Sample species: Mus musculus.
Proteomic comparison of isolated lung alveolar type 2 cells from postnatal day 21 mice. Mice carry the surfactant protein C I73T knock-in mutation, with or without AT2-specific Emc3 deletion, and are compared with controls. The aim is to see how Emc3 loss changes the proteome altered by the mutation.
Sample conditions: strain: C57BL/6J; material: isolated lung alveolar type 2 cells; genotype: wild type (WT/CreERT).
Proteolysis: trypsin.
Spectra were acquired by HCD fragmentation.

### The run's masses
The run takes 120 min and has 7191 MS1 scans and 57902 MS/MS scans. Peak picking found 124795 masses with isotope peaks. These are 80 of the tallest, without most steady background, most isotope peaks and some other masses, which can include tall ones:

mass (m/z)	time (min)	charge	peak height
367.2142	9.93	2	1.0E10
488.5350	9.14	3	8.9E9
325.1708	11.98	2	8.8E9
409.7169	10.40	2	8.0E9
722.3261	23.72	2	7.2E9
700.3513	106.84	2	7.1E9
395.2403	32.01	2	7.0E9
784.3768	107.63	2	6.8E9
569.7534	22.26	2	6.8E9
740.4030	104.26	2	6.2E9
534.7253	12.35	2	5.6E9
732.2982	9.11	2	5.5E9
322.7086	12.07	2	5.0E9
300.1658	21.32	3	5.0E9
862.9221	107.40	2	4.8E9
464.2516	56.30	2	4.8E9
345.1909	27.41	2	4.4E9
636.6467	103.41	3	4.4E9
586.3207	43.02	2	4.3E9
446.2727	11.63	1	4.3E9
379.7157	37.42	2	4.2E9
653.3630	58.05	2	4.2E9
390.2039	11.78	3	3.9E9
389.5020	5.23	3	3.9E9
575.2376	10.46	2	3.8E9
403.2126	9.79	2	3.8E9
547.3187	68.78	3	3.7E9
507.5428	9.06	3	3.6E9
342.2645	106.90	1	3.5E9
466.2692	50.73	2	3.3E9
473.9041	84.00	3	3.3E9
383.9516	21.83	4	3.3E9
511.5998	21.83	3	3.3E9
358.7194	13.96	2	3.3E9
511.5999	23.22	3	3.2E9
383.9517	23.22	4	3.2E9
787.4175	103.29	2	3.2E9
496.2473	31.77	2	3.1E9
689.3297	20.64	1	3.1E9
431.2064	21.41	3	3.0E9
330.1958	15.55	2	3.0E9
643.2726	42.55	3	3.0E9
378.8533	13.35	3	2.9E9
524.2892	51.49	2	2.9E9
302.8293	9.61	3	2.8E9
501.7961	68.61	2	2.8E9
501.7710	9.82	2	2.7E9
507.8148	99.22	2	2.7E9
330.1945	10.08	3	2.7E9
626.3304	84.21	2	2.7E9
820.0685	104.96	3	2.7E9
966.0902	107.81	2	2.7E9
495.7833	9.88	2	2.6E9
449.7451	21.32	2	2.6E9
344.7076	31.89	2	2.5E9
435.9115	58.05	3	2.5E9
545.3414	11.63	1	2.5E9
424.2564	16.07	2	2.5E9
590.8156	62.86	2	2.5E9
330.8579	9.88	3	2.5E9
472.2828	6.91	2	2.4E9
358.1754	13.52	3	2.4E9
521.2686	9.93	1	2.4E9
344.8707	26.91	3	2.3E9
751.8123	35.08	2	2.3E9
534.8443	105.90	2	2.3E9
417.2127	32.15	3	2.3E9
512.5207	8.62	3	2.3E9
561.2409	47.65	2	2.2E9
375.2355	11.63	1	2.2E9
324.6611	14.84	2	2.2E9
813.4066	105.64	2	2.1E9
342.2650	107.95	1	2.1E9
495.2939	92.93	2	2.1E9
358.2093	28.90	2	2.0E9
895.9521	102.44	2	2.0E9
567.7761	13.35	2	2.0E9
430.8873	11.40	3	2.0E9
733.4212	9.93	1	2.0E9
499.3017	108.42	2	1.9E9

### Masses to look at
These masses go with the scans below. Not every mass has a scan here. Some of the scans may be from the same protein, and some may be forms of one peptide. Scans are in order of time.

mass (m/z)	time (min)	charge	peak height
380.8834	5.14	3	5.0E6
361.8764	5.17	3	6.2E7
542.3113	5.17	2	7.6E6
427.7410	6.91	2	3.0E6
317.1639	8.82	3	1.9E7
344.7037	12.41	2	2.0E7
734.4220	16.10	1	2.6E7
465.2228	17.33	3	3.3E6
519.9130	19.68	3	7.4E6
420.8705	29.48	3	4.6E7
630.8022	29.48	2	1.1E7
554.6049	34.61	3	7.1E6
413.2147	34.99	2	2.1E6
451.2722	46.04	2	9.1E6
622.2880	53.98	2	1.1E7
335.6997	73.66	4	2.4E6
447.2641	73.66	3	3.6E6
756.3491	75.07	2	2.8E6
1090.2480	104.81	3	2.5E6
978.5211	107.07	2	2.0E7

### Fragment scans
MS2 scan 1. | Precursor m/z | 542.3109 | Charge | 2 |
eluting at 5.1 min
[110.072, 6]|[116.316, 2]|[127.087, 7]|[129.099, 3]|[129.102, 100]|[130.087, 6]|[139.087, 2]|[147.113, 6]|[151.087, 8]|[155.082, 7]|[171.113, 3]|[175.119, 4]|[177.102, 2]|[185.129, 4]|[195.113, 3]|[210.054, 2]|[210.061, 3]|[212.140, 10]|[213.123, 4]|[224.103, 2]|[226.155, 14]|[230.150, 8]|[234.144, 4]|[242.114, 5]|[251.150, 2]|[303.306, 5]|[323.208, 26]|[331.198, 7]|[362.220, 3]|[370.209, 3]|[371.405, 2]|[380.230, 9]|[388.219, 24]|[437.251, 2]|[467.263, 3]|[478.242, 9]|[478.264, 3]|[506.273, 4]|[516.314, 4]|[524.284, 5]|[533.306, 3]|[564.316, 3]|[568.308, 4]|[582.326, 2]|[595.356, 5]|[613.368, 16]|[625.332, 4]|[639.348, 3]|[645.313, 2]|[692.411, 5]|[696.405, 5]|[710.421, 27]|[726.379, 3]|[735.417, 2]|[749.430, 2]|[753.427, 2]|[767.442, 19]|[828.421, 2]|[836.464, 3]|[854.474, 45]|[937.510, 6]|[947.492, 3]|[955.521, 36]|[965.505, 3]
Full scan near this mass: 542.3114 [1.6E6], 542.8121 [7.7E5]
Peak annotations: 129.102 (y1-H2O); 854.474 (y9); 955.521 (y10); 710.421 (y7); 323.208 (internal PPK); 388.219 (y4); 767.442 (y8); 613.368 (y6); 226.155 (internal PK); 212.140 (b2-H2O); 380.230 (internal GPPK); 230.150 (b2); 155.082 (internal GP); 127.087 (internal GP-CO); 331.198 (y3); 130.087 (y1-NH3); 937.510 (b10); 147.113 (y1); 595.356 (y6-H2O); 696.405 (b7); 242.114 (internal SGP); 692.411 (y7-H2O); 234.144 (y2); 213.123 (b2-NH3); 568.308 (b6); 516.314 (y5); 467.263 (internal PKGPS); 370.209 (y4-H2O); 564.316 (internal PPKGPS); 533.306 (parent-H2O++); 195.113 (internal PP); 836.464 (y9-H2O); 478.264 (y10++); 224.103 (internal SGP-H2O); 735.417 (b8-H2O); 753.427 (b8); 749.430 (y8-H2O)
Possible peptides: {"KTSGPPKGPSK": "99%"}

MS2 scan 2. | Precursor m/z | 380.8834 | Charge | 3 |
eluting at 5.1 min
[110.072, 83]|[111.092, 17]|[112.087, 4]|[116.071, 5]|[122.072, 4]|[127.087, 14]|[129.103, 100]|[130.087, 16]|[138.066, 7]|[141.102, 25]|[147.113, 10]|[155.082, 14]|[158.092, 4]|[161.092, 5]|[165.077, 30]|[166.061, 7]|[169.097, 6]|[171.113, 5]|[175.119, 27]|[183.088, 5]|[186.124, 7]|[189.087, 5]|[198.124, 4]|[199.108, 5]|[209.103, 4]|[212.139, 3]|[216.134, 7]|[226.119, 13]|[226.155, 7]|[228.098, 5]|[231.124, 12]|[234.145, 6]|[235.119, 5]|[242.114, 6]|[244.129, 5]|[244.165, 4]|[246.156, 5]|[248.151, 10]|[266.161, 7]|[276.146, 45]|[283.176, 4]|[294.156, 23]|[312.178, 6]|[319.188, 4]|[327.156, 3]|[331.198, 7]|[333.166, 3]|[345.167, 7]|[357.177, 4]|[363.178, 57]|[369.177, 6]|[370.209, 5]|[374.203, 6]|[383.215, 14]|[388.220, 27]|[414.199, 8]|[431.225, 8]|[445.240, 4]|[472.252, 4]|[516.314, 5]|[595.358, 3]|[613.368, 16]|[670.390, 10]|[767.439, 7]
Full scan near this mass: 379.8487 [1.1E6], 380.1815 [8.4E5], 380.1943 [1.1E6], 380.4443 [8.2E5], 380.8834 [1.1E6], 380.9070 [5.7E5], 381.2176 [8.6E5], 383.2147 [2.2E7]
Compared with scan 1, this peptide measures about 57.02 Da heavier. Recurring here: that scan's y1, y2, y3, y4, y5, y6 and y8.
Peak annotations: 129.103 (y1-H2O); 388.220 (y4); 130.087 (y1-NH3); 613.368 (y6); 147.113 (y1); 414.199 (b4-NH3); 431.225 (b4); 216.134 (y2-H2O); 331.198 (y3); 767.439 (y8); 374.203 (b3); 234.145 (y2); 370.209 (y4-H2O); 516.314 (y5); 357.177 (b3-NH3); 595.358 (y6-H2O)
Possible peptides: {"K[Carbamidomethyl]TSGPPKGPSK": "65%", "[Carbamidomethyl]-KTSGPPKGPSK": "25%"}

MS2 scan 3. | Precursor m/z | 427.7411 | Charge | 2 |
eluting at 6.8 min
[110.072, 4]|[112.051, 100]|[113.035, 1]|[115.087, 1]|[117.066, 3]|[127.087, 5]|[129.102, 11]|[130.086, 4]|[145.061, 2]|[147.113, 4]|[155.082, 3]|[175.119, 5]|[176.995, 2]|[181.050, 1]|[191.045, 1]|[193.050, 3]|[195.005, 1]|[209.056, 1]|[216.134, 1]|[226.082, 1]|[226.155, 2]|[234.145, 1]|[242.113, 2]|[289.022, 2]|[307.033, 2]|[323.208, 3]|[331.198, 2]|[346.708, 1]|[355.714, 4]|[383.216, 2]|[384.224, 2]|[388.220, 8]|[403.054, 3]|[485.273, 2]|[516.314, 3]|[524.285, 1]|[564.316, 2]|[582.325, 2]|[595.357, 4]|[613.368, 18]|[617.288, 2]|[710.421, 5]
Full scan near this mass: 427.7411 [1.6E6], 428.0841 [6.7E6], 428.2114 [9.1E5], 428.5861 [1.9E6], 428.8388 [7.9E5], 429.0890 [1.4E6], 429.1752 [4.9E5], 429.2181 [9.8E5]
Compared with scan 1, this peptide measures about 229.14 Da lighter. Recurring here: scan 1's y1, y2, y3, y4, y5, y6 and y7. Moved by the same mass: scan 1's b8 to 524.285 (b6 here).
Peak annotations: 613.368 (y6); 129.102 (y1-H2O); 388.220 (y4); 710.421 (y7); 355.714 (y7++); 130.086 (y1-NH3); 147.113 (y1); 595.357 (y6-H2O); 323.208 (internal PPK); 516.314 (y5); 117.066 (a2); 331.198 (y3); 145.061 (b2); 242.113 (b3); 384.224 (y8++); 564.316 (internal PPKGPS); 524.285 (b6); 346.708 (y7-H2O++); 234.145 (y2); 216.134 (y2-H2O)
Possible peptides: {"SGPPKGPSK": "99%"}

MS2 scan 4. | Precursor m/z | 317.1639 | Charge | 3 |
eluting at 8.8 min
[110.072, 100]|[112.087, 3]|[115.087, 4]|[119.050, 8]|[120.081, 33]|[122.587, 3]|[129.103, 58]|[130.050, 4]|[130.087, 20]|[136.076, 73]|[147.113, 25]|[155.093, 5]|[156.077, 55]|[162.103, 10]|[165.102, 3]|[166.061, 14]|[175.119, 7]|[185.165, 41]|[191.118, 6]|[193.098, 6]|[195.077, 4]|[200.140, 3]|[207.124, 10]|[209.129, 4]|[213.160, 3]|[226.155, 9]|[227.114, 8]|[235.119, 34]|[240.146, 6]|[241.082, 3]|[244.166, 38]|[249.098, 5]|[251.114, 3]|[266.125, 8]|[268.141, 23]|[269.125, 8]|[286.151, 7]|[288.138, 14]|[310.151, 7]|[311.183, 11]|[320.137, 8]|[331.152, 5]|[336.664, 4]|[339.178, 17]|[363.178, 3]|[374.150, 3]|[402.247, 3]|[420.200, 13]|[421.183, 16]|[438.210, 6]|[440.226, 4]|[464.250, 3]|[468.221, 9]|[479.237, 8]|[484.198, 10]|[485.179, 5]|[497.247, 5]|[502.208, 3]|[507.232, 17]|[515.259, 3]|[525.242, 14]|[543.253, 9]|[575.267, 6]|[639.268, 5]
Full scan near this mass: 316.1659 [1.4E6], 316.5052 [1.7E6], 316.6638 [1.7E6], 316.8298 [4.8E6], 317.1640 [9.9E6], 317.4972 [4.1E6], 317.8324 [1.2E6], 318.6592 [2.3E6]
Peak annotations: 136.076 (Y immonium); 129.103 (y1-H2O); 244.166 (y2); 147.113 (y1); 268.141 (b2-H2O); 130.087 (y1-NH3); 339.178 (b3-H2O); 525.242 (b5-H2O); 468.221 (b4-H2O); 226.155 (y2-H2O); 543.253 (b5); 269.125 (b2-NH3); 286.151 (b2); 112.087 (R-NH3 immonium); 464.250 (y4); 122.587 (y2++); 515.259 (a5)
Possible peptides: {"ERAEGYPK": "99%"}

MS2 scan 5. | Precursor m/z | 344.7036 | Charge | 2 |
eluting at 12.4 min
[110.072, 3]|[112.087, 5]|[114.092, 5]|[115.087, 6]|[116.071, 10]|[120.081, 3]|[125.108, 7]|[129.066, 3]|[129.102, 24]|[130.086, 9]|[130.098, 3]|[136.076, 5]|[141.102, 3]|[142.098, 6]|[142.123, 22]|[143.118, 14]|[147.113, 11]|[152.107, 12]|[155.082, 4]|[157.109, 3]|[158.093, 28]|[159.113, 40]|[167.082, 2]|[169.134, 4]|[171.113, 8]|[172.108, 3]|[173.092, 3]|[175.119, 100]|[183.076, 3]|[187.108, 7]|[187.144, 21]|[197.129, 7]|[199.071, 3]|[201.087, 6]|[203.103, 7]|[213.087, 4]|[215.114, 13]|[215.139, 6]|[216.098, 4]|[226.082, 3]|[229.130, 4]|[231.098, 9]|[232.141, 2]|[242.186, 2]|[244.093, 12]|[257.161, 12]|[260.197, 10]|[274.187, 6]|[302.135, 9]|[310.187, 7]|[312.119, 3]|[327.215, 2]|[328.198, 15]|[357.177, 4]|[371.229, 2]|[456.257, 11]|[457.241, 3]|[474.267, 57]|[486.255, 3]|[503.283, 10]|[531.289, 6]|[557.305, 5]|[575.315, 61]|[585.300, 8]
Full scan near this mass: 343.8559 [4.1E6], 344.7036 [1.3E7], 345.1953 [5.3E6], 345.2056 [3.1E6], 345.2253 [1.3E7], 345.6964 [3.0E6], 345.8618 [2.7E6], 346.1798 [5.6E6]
Peak annotations: 575.315 (y6); 129.102 (y1-H2O); 147.113 (y1); 130.086 (y1-NH3); 557.305 (y6-H2O); 357.177 (b4)
Possible peptides: {"IADGGKK": "65%", "IGNSGLK": "10%", "something unlisted": "25%"}

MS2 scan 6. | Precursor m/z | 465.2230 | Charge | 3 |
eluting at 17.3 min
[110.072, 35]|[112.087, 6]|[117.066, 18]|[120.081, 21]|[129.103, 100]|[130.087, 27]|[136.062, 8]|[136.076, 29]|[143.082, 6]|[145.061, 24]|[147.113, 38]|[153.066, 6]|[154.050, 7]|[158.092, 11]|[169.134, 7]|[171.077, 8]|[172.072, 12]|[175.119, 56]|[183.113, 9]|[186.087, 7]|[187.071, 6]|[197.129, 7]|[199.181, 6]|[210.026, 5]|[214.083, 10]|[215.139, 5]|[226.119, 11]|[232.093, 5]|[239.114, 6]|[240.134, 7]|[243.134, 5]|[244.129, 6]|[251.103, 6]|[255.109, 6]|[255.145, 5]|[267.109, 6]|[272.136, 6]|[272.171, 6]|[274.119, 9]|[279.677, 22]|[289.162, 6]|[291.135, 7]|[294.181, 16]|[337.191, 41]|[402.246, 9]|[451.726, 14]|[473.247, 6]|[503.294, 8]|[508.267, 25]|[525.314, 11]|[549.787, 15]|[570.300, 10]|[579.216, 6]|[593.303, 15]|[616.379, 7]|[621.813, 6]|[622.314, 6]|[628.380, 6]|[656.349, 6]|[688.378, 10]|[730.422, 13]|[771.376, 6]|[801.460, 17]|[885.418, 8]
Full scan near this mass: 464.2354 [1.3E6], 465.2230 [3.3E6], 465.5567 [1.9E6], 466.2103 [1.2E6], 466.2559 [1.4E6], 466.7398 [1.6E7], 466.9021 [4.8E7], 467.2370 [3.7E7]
Peak annotations: 175.119 (y1); 337.191 (y5++); 508.267 (y8++); 145.061 (b2); 279.677 (y4++); 117.066 (a2); 451.726 (y7++); 158.092 (y1-NH3); 214.083 (b3-H2O); 402.246 (y3); 885.418 (y7-NH3); 272.136 (y2-NH3); 112.087 (R-NH3 immonium); 656.349 (y5-NH3); 289.162 (y2); 771.376 (y6-NH3); 232.093 (b3)
Possible peptides: {"SGSM[Oxidation]LNDDRLNR": "99%"}

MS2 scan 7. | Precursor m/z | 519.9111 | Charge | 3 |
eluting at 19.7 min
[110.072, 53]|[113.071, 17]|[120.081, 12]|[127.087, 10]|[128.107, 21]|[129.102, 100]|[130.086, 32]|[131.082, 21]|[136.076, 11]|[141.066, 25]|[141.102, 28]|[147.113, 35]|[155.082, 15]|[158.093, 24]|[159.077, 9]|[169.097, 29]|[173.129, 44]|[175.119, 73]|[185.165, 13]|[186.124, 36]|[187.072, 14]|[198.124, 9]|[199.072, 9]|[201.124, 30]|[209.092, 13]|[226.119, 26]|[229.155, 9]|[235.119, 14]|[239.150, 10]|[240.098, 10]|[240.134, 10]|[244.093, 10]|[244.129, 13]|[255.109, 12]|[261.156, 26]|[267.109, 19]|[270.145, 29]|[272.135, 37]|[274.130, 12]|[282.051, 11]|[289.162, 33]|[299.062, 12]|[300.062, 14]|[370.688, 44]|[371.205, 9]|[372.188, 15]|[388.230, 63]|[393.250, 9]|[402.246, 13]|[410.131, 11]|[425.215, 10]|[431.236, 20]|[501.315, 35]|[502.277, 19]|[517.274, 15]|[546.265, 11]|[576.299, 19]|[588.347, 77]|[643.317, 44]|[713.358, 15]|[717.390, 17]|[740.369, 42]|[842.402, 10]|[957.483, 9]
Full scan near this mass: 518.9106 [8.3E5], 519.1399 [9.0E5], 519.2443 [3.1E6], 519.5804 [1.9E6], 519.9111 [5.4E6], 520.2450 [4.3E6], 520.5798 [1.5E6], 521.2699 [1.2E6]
Peak annotations: 129.102 (y1-H2O); 110.072 (H immonium); 147.113 (y1); 130.086 (y1-NH3); 261.156 (y2); 141.066 (b2-H2O); 131.082 (y2++); 576.299 (y5); 713.358 (y6); 372.188 (y3-H2O); 244.129 (y2-NH3); 842.402 (y7); 159.077 (b2)
Possible peptides: {"GTQDNSLEHSVENK": "90%"}

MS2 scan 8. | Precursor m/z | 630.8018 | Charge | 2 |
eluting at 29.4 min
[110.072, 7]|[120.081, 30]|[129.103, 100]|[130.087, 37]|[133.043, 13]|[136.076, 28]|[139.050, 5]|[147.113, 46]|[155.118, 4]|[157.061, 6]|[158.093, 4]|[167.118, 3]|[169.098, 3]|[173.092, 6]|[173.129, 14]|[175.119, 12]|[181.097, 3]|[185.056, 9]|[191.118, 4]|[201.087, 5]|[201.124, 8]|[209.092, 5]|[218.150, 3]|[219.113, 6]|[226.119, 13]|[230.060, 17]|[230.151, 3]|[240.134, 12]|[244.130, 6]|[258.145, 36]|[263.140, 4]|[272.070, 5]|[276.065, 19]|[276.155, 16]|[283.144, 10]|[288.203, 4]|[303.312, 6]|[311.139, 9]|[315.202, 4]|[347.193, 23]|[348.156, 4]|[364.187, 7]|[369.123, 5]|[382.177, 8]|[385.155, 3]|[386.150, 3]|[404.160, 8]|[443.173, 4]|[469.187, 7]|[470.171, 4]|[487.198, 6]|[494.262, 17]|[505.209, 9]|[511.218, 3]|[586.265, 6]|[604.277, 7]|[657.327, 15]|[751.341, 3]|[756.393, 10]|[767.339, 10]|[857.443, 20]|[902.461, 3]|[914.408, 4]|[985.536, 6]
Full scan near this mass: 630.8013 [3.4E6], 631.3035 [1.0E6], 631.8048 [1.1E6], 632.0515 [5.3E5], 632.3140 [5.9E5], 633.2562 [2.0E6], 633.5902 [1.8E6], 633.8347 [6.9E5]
Peak annotations: 129.103 (y1-H2O); 147.113 (y1); 130.087 (y1-NH3); 258.145 (y2-H2O); 120.081 (F immonium); 136.076 (Y immonium); 347.193 (y3); 857.443 (y7); 276.065 (b2); 494.262 (y4); 276.155 (y2); 657.327 (y5); 173.129 (internal TV-CO); 133.043 (a1); 767.339 (b6); 283.144 (internal YF-CO); 756.393 (y6); 505.209 (b4); 311.139 (internal YF); 404.160 (b3); 201.124 (internal TV); 382.177 (internal YFA); 364.187 (internal TVY); 604.277 (b5); 173.092 (internal AE-CO); 244.130 (internal DK); 487.198 (b4-H2O); 219.113 (internal FA); 985.536 (y8); 586.265 (b5-H2O); 201.087 (internal AE); 191.118 (internal FA-CO); 263.140 (internal VY); 348.156 (internal FAE); 914.408 (b7); 386.150 (b3-H2O); 230.151 (internal KT); 511.218 (internal YFAE)
Possible peptides: {"C[Carbamidomethyl]DKTVYFAEK": "99%"}

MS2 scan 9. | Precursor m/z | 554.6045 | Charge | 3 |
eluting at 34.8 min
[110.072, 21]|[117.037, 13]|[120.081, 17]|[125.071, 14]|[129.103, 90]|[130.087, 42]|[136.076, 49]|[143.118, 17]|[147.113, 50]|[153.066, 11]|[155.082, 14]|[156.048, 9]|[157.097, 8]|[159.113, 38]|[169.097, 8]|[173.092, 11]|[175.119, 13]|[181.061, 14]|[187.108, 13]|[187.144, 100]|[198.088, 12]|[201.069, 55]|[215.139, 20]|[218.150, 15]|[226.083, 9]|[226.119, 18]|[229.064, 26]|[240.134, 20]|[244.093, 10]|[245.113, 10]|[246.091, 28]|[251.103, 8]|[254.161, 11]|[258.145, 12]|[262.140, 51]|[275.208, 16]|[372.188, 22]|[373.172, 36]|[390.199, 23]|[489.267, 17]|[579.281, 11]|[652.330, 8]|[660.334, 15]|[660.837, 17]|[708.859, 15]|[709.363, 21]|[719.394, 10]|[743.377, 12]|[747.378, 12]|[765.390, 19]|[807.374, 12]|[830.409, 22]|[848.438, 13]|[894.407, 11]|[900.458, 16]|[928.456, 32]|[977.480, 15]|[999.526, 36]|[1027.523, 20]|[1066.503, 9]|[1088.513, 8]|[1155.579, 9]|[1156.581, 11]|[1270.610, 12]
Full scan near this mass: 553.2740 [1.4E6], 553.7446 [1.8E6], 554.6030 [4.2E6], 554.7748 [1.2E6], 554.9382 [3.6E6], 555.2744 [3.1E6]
Peak annotations: 129.103 (y1-H2O); 262.140 (y2); 147.113 (y1); 136.076 (Y immonium); 130.087 (y1-NH3); 373.172 (y3-NH3); 246.091 (b2); 229.064 (b2-NH3); 390.199 (y3); 372.188 (y3-H2O); 709.363 (y12++ 13C); 660.837 (y11++ 13C); 489.267 (y4); 660.334 (y11++); 708.859 (y12++); 245.113 (y2-NH3); 1066.503 (y9); 652.330 (y5)
Possible peptides: {"MNPPRPETSYVQDK": "99%"}

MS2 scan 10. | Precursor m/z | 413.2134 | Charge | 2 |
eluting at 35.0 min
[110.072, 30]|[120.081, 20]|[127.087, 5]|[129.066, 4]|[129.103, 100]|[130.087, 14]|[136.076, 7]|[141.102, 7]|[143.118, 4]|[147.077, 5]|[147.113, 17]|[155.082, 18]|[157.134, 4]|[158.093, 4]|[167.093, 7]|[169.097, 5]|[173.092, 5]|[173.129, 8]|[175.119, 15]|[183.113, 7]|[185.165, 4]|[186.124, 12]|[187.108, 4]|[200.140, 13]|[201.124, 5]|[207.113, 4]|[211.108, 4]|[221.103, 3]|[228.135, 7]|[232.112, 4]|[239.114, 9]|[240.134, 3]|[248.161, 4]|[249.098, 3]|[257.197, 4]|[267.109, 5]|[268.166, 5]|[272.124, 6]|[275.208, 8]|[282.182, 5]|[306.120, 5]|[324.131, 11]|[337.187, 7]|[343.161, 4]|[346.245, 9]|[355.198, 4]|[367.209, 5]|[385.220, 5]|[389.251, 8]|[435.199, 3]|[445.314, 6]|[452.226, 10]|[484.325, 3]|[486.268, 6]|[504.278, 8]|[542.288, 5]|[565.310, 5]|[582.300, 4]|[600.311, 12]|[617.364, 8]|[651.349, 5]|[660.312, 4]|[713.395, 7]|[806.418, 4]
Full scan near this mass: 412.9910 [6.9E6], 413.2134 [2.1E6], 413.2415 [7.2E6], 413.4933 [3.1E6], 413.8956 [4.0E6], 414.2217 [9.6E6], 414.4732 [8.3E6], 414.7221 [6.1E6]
Peak annotations: 120.081 (F immonium); 175.119 (y1); 504.278 (y4); 389.251 (y3); 486.268 (y4-H2O); 651.349 (y5); 147.077 (a2); 158.093 (y1-NH3)
Possible peptides: {"SSFDTLR": "90%"}
Probable co-eluting peptide: IKGEHPGLSIGDVAKK [z=4] - 147.113 (y1); 275.208 (y2); 346.245 (y3); 445.314 (y4); 565.310 (b5); 617.364 (y6)

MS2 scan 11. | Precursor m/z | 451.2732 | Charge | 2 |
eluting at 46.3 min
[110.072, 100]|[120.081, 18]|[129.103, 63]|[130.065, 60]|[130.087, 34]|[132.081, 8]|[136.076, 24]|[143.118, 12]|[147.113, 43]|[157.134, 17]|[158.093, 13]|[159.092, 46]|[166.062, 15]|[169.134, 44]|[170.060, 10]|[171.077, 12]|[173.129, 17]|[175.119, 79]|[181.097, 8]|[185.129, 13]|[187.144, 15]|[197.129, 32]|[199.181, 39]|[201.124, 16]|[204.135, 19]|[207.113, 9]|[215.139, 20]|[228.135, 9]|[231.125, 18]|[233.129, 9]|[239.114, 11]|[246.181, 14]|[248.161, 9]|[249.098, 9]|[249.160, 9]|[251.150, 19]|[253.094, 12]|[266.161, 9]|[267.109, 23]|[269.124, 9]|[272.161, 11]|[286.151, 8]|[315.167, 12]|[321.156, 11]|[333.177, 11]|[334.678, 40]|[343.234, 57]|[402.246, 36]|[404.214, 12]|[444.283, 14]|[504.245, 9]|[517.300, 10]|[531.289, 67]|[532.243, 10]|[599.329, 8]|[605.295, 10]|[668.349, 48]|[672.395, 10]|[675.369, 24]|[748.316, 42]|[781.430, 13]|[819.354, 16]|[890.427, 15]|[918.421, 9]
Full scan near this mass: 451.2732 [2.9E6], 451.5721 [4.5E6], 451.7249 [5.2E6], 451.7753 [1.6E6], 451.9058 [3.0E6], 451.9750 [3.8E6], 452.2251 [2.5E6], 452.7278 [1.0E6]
Peak annotations: 129.103 (y1-H2O); 147.113 (y1); 199.181 (a2); 130.087 (y1-NH3); 675.369 (y7); 204.135 (y2); 404.214 (y4); 315.167 (y3-H2O); 333.177 (y3); 517.300 (y5)
Possible peptides: {"ILSALAEGK": "90%"}

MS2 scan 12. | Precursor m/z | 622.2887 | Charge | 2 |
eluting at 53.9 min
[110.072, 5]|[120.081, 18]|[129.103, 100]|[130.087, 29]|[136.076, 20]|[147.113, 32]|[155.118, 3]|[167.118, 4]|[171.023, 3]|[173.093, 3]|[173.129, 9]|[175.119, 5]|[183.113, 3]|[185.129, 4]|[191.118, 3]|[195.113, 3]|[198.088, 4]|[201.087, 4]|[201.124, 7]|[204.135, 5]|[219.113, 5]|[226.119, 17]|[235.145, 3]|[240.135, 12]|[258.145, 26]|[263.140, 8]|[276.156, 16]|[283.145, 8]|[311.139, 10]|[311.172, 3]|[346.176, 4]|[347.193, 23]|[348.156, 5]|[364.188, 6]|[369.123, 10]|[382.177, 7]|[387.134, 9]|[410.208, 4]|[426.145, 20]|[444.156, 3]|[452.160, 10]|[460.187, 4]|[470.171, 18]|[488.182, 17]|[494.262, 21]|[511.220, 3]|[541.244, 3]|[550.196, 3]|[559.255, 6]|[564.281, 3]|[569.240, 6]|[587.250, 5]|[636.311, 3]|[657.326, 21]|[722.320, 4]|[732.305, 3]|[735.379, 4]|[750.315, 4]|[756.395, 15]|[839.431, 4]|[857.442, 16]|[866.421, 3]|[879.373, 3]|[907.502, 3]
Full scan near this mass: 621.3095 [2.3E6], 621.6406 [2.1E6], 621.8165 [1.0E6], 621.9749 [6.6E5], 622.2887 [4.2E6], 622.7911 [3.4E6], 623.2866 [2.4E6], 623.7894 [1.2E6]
Against scan 8, the neutral mass is about 17.03 Da lighter. Recurring here: scan 8's y1, y2, y3, y4, y5, y6 and y7. Moved by the same mass: scan 8's b3 to 387.134, b4 to 488.182, b5 to 587.250, b6 to 750.315.
Peak annotations: 129.103 (y1-H2O); 147.113 (y1); 130.087 (y1-NH3); 258.145 (y2-H2O); 347.193 (y3); 657.326 (y5); 494.262 (y4); 136.076 (Y immonium); 470.171 (b4-H2O); 120.081 (F immonium); 488.182 (b4); 857.442 (y7); 276.156 (y2); 756.395 (y6); 369.123 (b3-H2O); 311.139 (internal YF); 173.129 (internal TV-CO); 387.134 (b3); 283.145 (internal YF-CO); 263.140 (internal VY); 382.177 (internal YFA); 201.124 (internal TV); 364.188 (internal TVY); 559.255 (a5); 569.240 (b5-H2O); 587.250 (b5); 219.113 (internal FA); 348.156 (internal FAE); 460.187 (a4); 722.320 (a6); 201.087 (internal AE); 839.431 (y7-H2O); 410.208 (internal VYF); 750.315 (b6); 346.176 (internal TVY-H2O); 235.145 (internal VY-CO); 191.118 (internal FA-CO); 511.220 (internal YFAE); 183.113 (internal TV-H2O); 732.305 (b6-H2O); 173.093 (internal AE-CO); 879.373 (b7-H2O)
Possible peptides: {"C[Pyro-carbamidomethyl]DKTVYFAEK": "70%", "something unlisted": "30%"}

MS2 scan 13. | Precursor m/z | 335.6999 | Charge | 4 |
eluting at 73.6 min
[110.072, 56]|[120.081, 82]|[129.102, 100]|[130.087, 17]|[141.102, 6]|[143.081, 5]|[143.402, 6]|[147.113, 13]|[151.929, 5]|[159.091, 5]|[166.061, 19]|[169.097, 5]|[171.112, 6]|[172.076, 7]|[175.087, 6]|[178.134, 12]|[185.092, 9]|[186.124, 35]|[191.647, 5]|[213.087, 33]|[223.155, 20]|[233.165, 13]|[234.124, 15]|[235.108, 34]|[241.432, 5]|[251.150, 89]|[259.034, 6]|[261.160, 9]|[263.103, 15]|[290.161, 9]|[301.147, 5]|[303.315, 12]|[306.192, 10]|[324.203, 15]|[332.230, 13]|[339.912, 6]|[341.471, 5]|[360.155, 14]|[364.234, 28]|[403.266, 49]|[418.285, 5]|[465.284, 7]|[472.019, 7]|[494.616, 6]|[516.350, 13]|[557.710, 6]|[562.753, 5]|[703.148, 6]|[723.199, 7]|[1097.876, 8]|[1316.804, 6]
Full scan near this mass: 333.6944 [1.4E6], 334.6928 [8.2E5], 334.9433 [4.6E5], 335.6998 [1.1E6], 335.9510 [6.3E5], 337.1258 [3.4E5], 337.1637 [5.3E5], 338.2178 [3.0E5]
Peak annotations: 129.102 (y1-H2O); 251.150 (b2); 120.081 (F immonium); 110.072 (H immonium); 403.266 (y4); 186.124 (internal GK); 235.108 (internal DF-CO); 213.087 (internal PD); 364.234 (b3); 223.155 (a2); 130.087 (y1-NH3); 263.103 (internal DF); 360.155 (internal PDF); 233.165 (internal FL-CO); 332.230 (y3); 147.113 (y1); 516.350 (y5); 261.160 (internal FL); 185.092 (internal PD-CO); 465.284 (b4)
Possible peptides: {"IHLTPDFLAGKK": "99%"}

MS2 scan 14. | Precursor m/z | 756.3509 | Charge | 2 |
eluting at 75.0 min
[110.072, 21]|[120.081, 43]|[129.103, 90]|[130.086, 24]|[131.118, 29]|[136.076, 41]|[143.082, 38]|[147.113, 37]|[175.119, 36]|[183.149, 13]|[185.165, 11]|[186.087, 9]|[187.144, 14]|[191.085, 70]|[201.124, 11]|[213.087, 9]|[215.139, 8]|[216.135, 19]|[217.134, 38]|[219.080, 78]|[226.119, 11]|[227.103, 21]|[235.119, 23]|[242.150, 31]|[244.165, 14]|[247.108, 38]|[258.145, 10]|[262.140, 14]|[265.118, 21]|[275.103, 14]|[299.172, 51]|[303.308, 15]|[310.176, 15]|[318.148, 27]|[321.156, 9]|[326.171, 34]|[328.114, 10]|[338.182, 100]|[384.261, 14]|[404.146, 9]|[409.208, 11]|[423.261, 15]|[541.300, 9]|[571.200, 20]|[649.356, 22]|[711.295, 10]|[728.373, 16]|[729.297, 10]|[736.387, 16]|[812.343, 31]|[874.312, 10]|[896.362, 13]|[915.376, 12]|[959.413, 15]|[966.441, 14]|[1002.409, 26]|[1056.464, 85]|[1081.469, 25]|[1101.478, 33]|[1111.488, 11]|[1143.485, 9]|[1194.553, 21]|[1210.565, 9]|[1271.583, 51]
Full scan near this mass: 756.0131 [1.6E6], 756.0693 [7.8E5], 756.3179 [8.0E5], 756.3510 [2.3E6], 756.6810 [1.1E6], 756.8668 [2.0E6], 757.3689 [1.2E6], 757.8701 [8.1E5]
Peak annotations: 129.103 (y1-H2O); 219.080 (b2); 191.085 (a2); 136.076 (Y immonium); 147.113 (y1); 318.148 (b3); 1081.469 (y9); 130.086 (y1-NH3); 649.356 (y5); 1194.553 (y10); 736.387 (y6); 423.261 (y3); 310.176 (y2); 966.441 (y8)
Possible peptides: {"SMVLDDDSPEIYK": "99%"}

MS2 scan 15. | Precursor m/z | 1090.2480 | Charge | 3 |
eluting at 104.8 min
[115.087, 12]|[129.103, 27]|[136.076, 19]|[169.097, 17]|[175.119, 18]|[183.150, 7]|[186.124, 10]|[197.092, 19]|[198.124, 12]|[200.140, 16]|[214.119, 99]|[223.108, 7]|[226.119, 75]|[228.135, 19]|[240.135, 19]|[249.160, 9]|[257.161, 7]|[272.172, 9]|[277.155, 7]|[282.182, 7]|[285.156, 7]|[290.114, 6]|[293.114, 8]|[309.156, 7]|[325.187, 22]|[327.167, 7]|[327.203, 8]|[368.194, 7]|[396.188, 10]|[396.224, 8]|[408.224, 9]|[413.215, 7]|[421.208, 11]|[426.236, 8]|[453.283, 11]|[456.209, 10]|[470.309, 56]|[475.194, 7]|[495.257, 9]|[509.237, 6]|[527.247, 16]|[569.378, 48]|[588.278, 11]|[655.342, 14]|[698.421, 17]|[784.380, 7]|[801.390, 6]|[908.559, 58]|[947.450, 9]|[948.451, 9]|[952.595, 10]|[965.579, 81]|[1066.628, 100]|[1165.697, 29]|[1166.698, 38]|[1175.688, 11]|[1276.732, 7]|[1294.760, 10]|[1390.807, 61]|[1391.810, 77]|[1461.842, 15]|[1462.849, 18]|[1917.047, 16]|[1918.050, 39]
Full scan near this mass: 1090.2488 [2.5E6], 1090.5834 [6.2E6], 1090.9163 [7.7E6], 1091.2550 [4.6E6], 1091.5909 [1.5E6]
Peak annotations: 1066.628 (y10); 214.119 (b2); 965.579 (y9); 1391.810 (y13 13C); 226.119 (internal PQ); 1390.807 (y13); 908.559 (y8); 470.309 (y4); 569.378 (y5); 1166.698 (y11 13C); 1165.697 (y11); 325.187 (internal PQV); 197.092 (b2-NH3); 228.135 (internal NI); 136.076 (Y immonium); 1462.849 (y14 13C); 175.119 (y1); 698.421 (y6); 169.097 (internal AP); 200.140 (internal NI-CO); 527.247 (internal SYIY); 1917.047 (y18); 1461.842 (y14); 198.124 (internal PQ-CO); 453.283 (y4-NH3); 421.208 (internal YEK); 456.209 (internal PQTE); 186.124 (a2); 249.160 (internal YI-CO); 495.257 (b6-NH3); 293.114 (internal YE); 426.236 (internal PQVT); 396.224 (internal APQV); 327.203 (b3); 277.155 (internal YI); 1276.732 (y12-NH3); 327.167 (internal PQT); 257.161 (y2-NH3); 285.156 (internal NIG); 309.156 (internal PQT-H2O); 801.390 (b9-H2O)
Possible peptides: {"VNIGGAGSYIYEKPQTEAPQVTGPIEVPVVR": "90%"}

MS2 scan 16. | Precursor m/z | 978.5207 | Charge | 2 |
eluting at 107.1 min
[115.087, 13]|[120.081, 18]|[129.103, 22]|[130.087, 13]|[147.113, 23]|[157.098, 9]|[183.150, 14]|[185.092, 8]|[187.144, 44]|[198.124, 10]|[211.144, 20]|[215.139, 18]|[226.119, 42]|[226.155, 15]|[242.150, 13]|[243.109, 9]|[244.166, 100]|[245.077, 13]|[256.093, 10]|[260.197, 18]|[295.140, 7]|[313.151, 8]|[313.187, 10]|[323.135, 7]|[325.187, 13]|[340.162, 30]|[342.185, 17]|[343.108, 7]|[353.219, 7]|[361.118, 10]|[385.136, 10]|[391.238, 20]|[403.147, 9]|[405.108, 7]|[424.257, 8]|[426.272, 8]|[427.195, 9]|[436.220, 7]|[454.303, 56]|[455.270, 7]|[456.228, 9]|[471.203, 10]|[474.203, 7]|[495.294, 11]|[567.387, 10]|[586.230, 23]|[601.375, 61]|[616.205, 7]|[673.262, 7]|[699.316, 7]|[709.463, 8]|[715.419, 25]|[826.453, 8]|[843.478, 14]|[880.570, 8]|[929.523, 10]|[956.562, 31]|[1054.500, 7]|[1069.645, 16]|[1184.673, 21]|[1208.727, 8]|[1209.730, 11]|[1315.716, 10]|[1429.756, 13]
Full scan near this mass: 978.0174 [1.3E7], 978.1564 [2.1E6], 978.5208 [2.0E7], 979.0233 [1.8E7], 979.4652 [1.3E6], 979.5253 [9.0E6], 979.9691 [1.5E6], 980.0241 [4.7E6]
Peak annotations: 601.375 (y5); 187.144 (a2); 956.562 (y8); 340.162 (internal PQN); 715.419 (y6); 586.230 (internal PQNMD); 147.113 (y1); 129.103 (y1-H2O); 1184.673 (y10); 391.238 (y3); 215.139 (b2); 260.197 (y2); 342.185 (internal PLM); 1069.645 (y9); 843.478 (y7); 325.187 (internal NPL); 130.087 (y1-NH3); 1429.756 (y12); 1315.716 (y11); 471.203 (internal PQNM); 361.118 (internal NMD); 427.195 (internal SPQN); 456.228 (internal NPLM); 826.453 (y7-NH3); 313.151 (internal SPQ); 474.203 (internal NMDI); 699.316 (internal PQNMDI); 295.140 (internal SPQ-H2O); 455.270 (internal PLMI)
Possible peptides: {"TISPQNMDILQNPLMIK": "99%"}

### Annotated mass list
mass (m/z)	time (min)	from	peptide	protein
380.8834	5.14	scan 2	K[Carbamidomethyl]TSGPPKGPSK (site uncertain)	Crip2
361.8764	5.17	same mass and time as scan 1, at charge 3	KTSGPPKGPSK	Crip2
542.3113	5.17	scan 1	KTSGPPKGPSK	Crip2
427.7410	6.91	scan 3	SGPPKGPSK	Crip2
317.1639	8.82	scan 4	ERAEGYPK	Naga
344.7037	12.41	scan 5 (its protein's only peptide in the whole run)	IADGGKK (uncertain)	Arhgap15, if the peptide is right (rests on one peptide)
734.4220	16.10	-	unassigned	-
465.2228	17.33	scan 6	SGSM[Oxidation]LNDDRLNR	Clca1
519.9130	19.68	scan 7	GTQDNSLEHSVENK	Ccdc138
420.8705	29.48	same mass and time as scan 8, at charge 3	C[Carbamidomethyl]DKTVYFAEK	Crip2
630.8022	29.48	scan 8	C[Carbamidomethyl]DKTVYFAEK	Crip2
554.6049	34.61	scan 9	MNPPRPETSYVQDK	Clca1
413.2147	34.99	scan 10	SSFDTLR	Ccdc138
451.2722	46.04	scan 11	ILSALAEGK	Abcc3
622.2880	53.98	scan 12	C[Pyro-carbamidomethyl]DKTVYFAEK (uncertain)	Crip2, if the peptide is right
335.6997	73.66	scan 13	IHLTPDFLAGKK	Clca1
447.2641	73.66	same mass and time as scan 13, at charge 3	IHLTPDFLAGKK	Clca1
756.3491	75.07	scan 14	SMVLDDDSPEIYK	Nexn
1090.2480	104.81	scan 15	VNIGGAGSYIYEKPQTEAPQVTGPIEVPVVR	Crip2
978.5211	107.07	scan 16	TISPQNMDILQNPLMIK	Naga

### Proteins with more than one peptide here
- Scans 1, 2, 3, 8 and 15: 4 peptides of Cysteine-rich protein 2 (Crip2, Q9DCT8). These scans cover residues 8-17, 67-97 and 102-112 of its 208 residues. Scan 12 may belong here too.
- Scans 4 and 16: 2 peptides of Alpha-N-acetylgalactosaminidase (Naga, Q9QWR8). These scans cover residues 164-171 and 288-304 of its 415 residues.
- Scans 6, 9 and 13: 3 peptides of Calcium-activated chloride channel regulator 1 (Clca1, Q9D7Z6). These scans cover residues 132-143, 315-326 and 710-723 of its 913 residues.
- Scans 7 and 10: 2 peptides of Coiled-coil domain-containing protein 138 (Ccdc138, Q0VF22). These scans cover residues 286-292 and 479-492 of its 680 residues.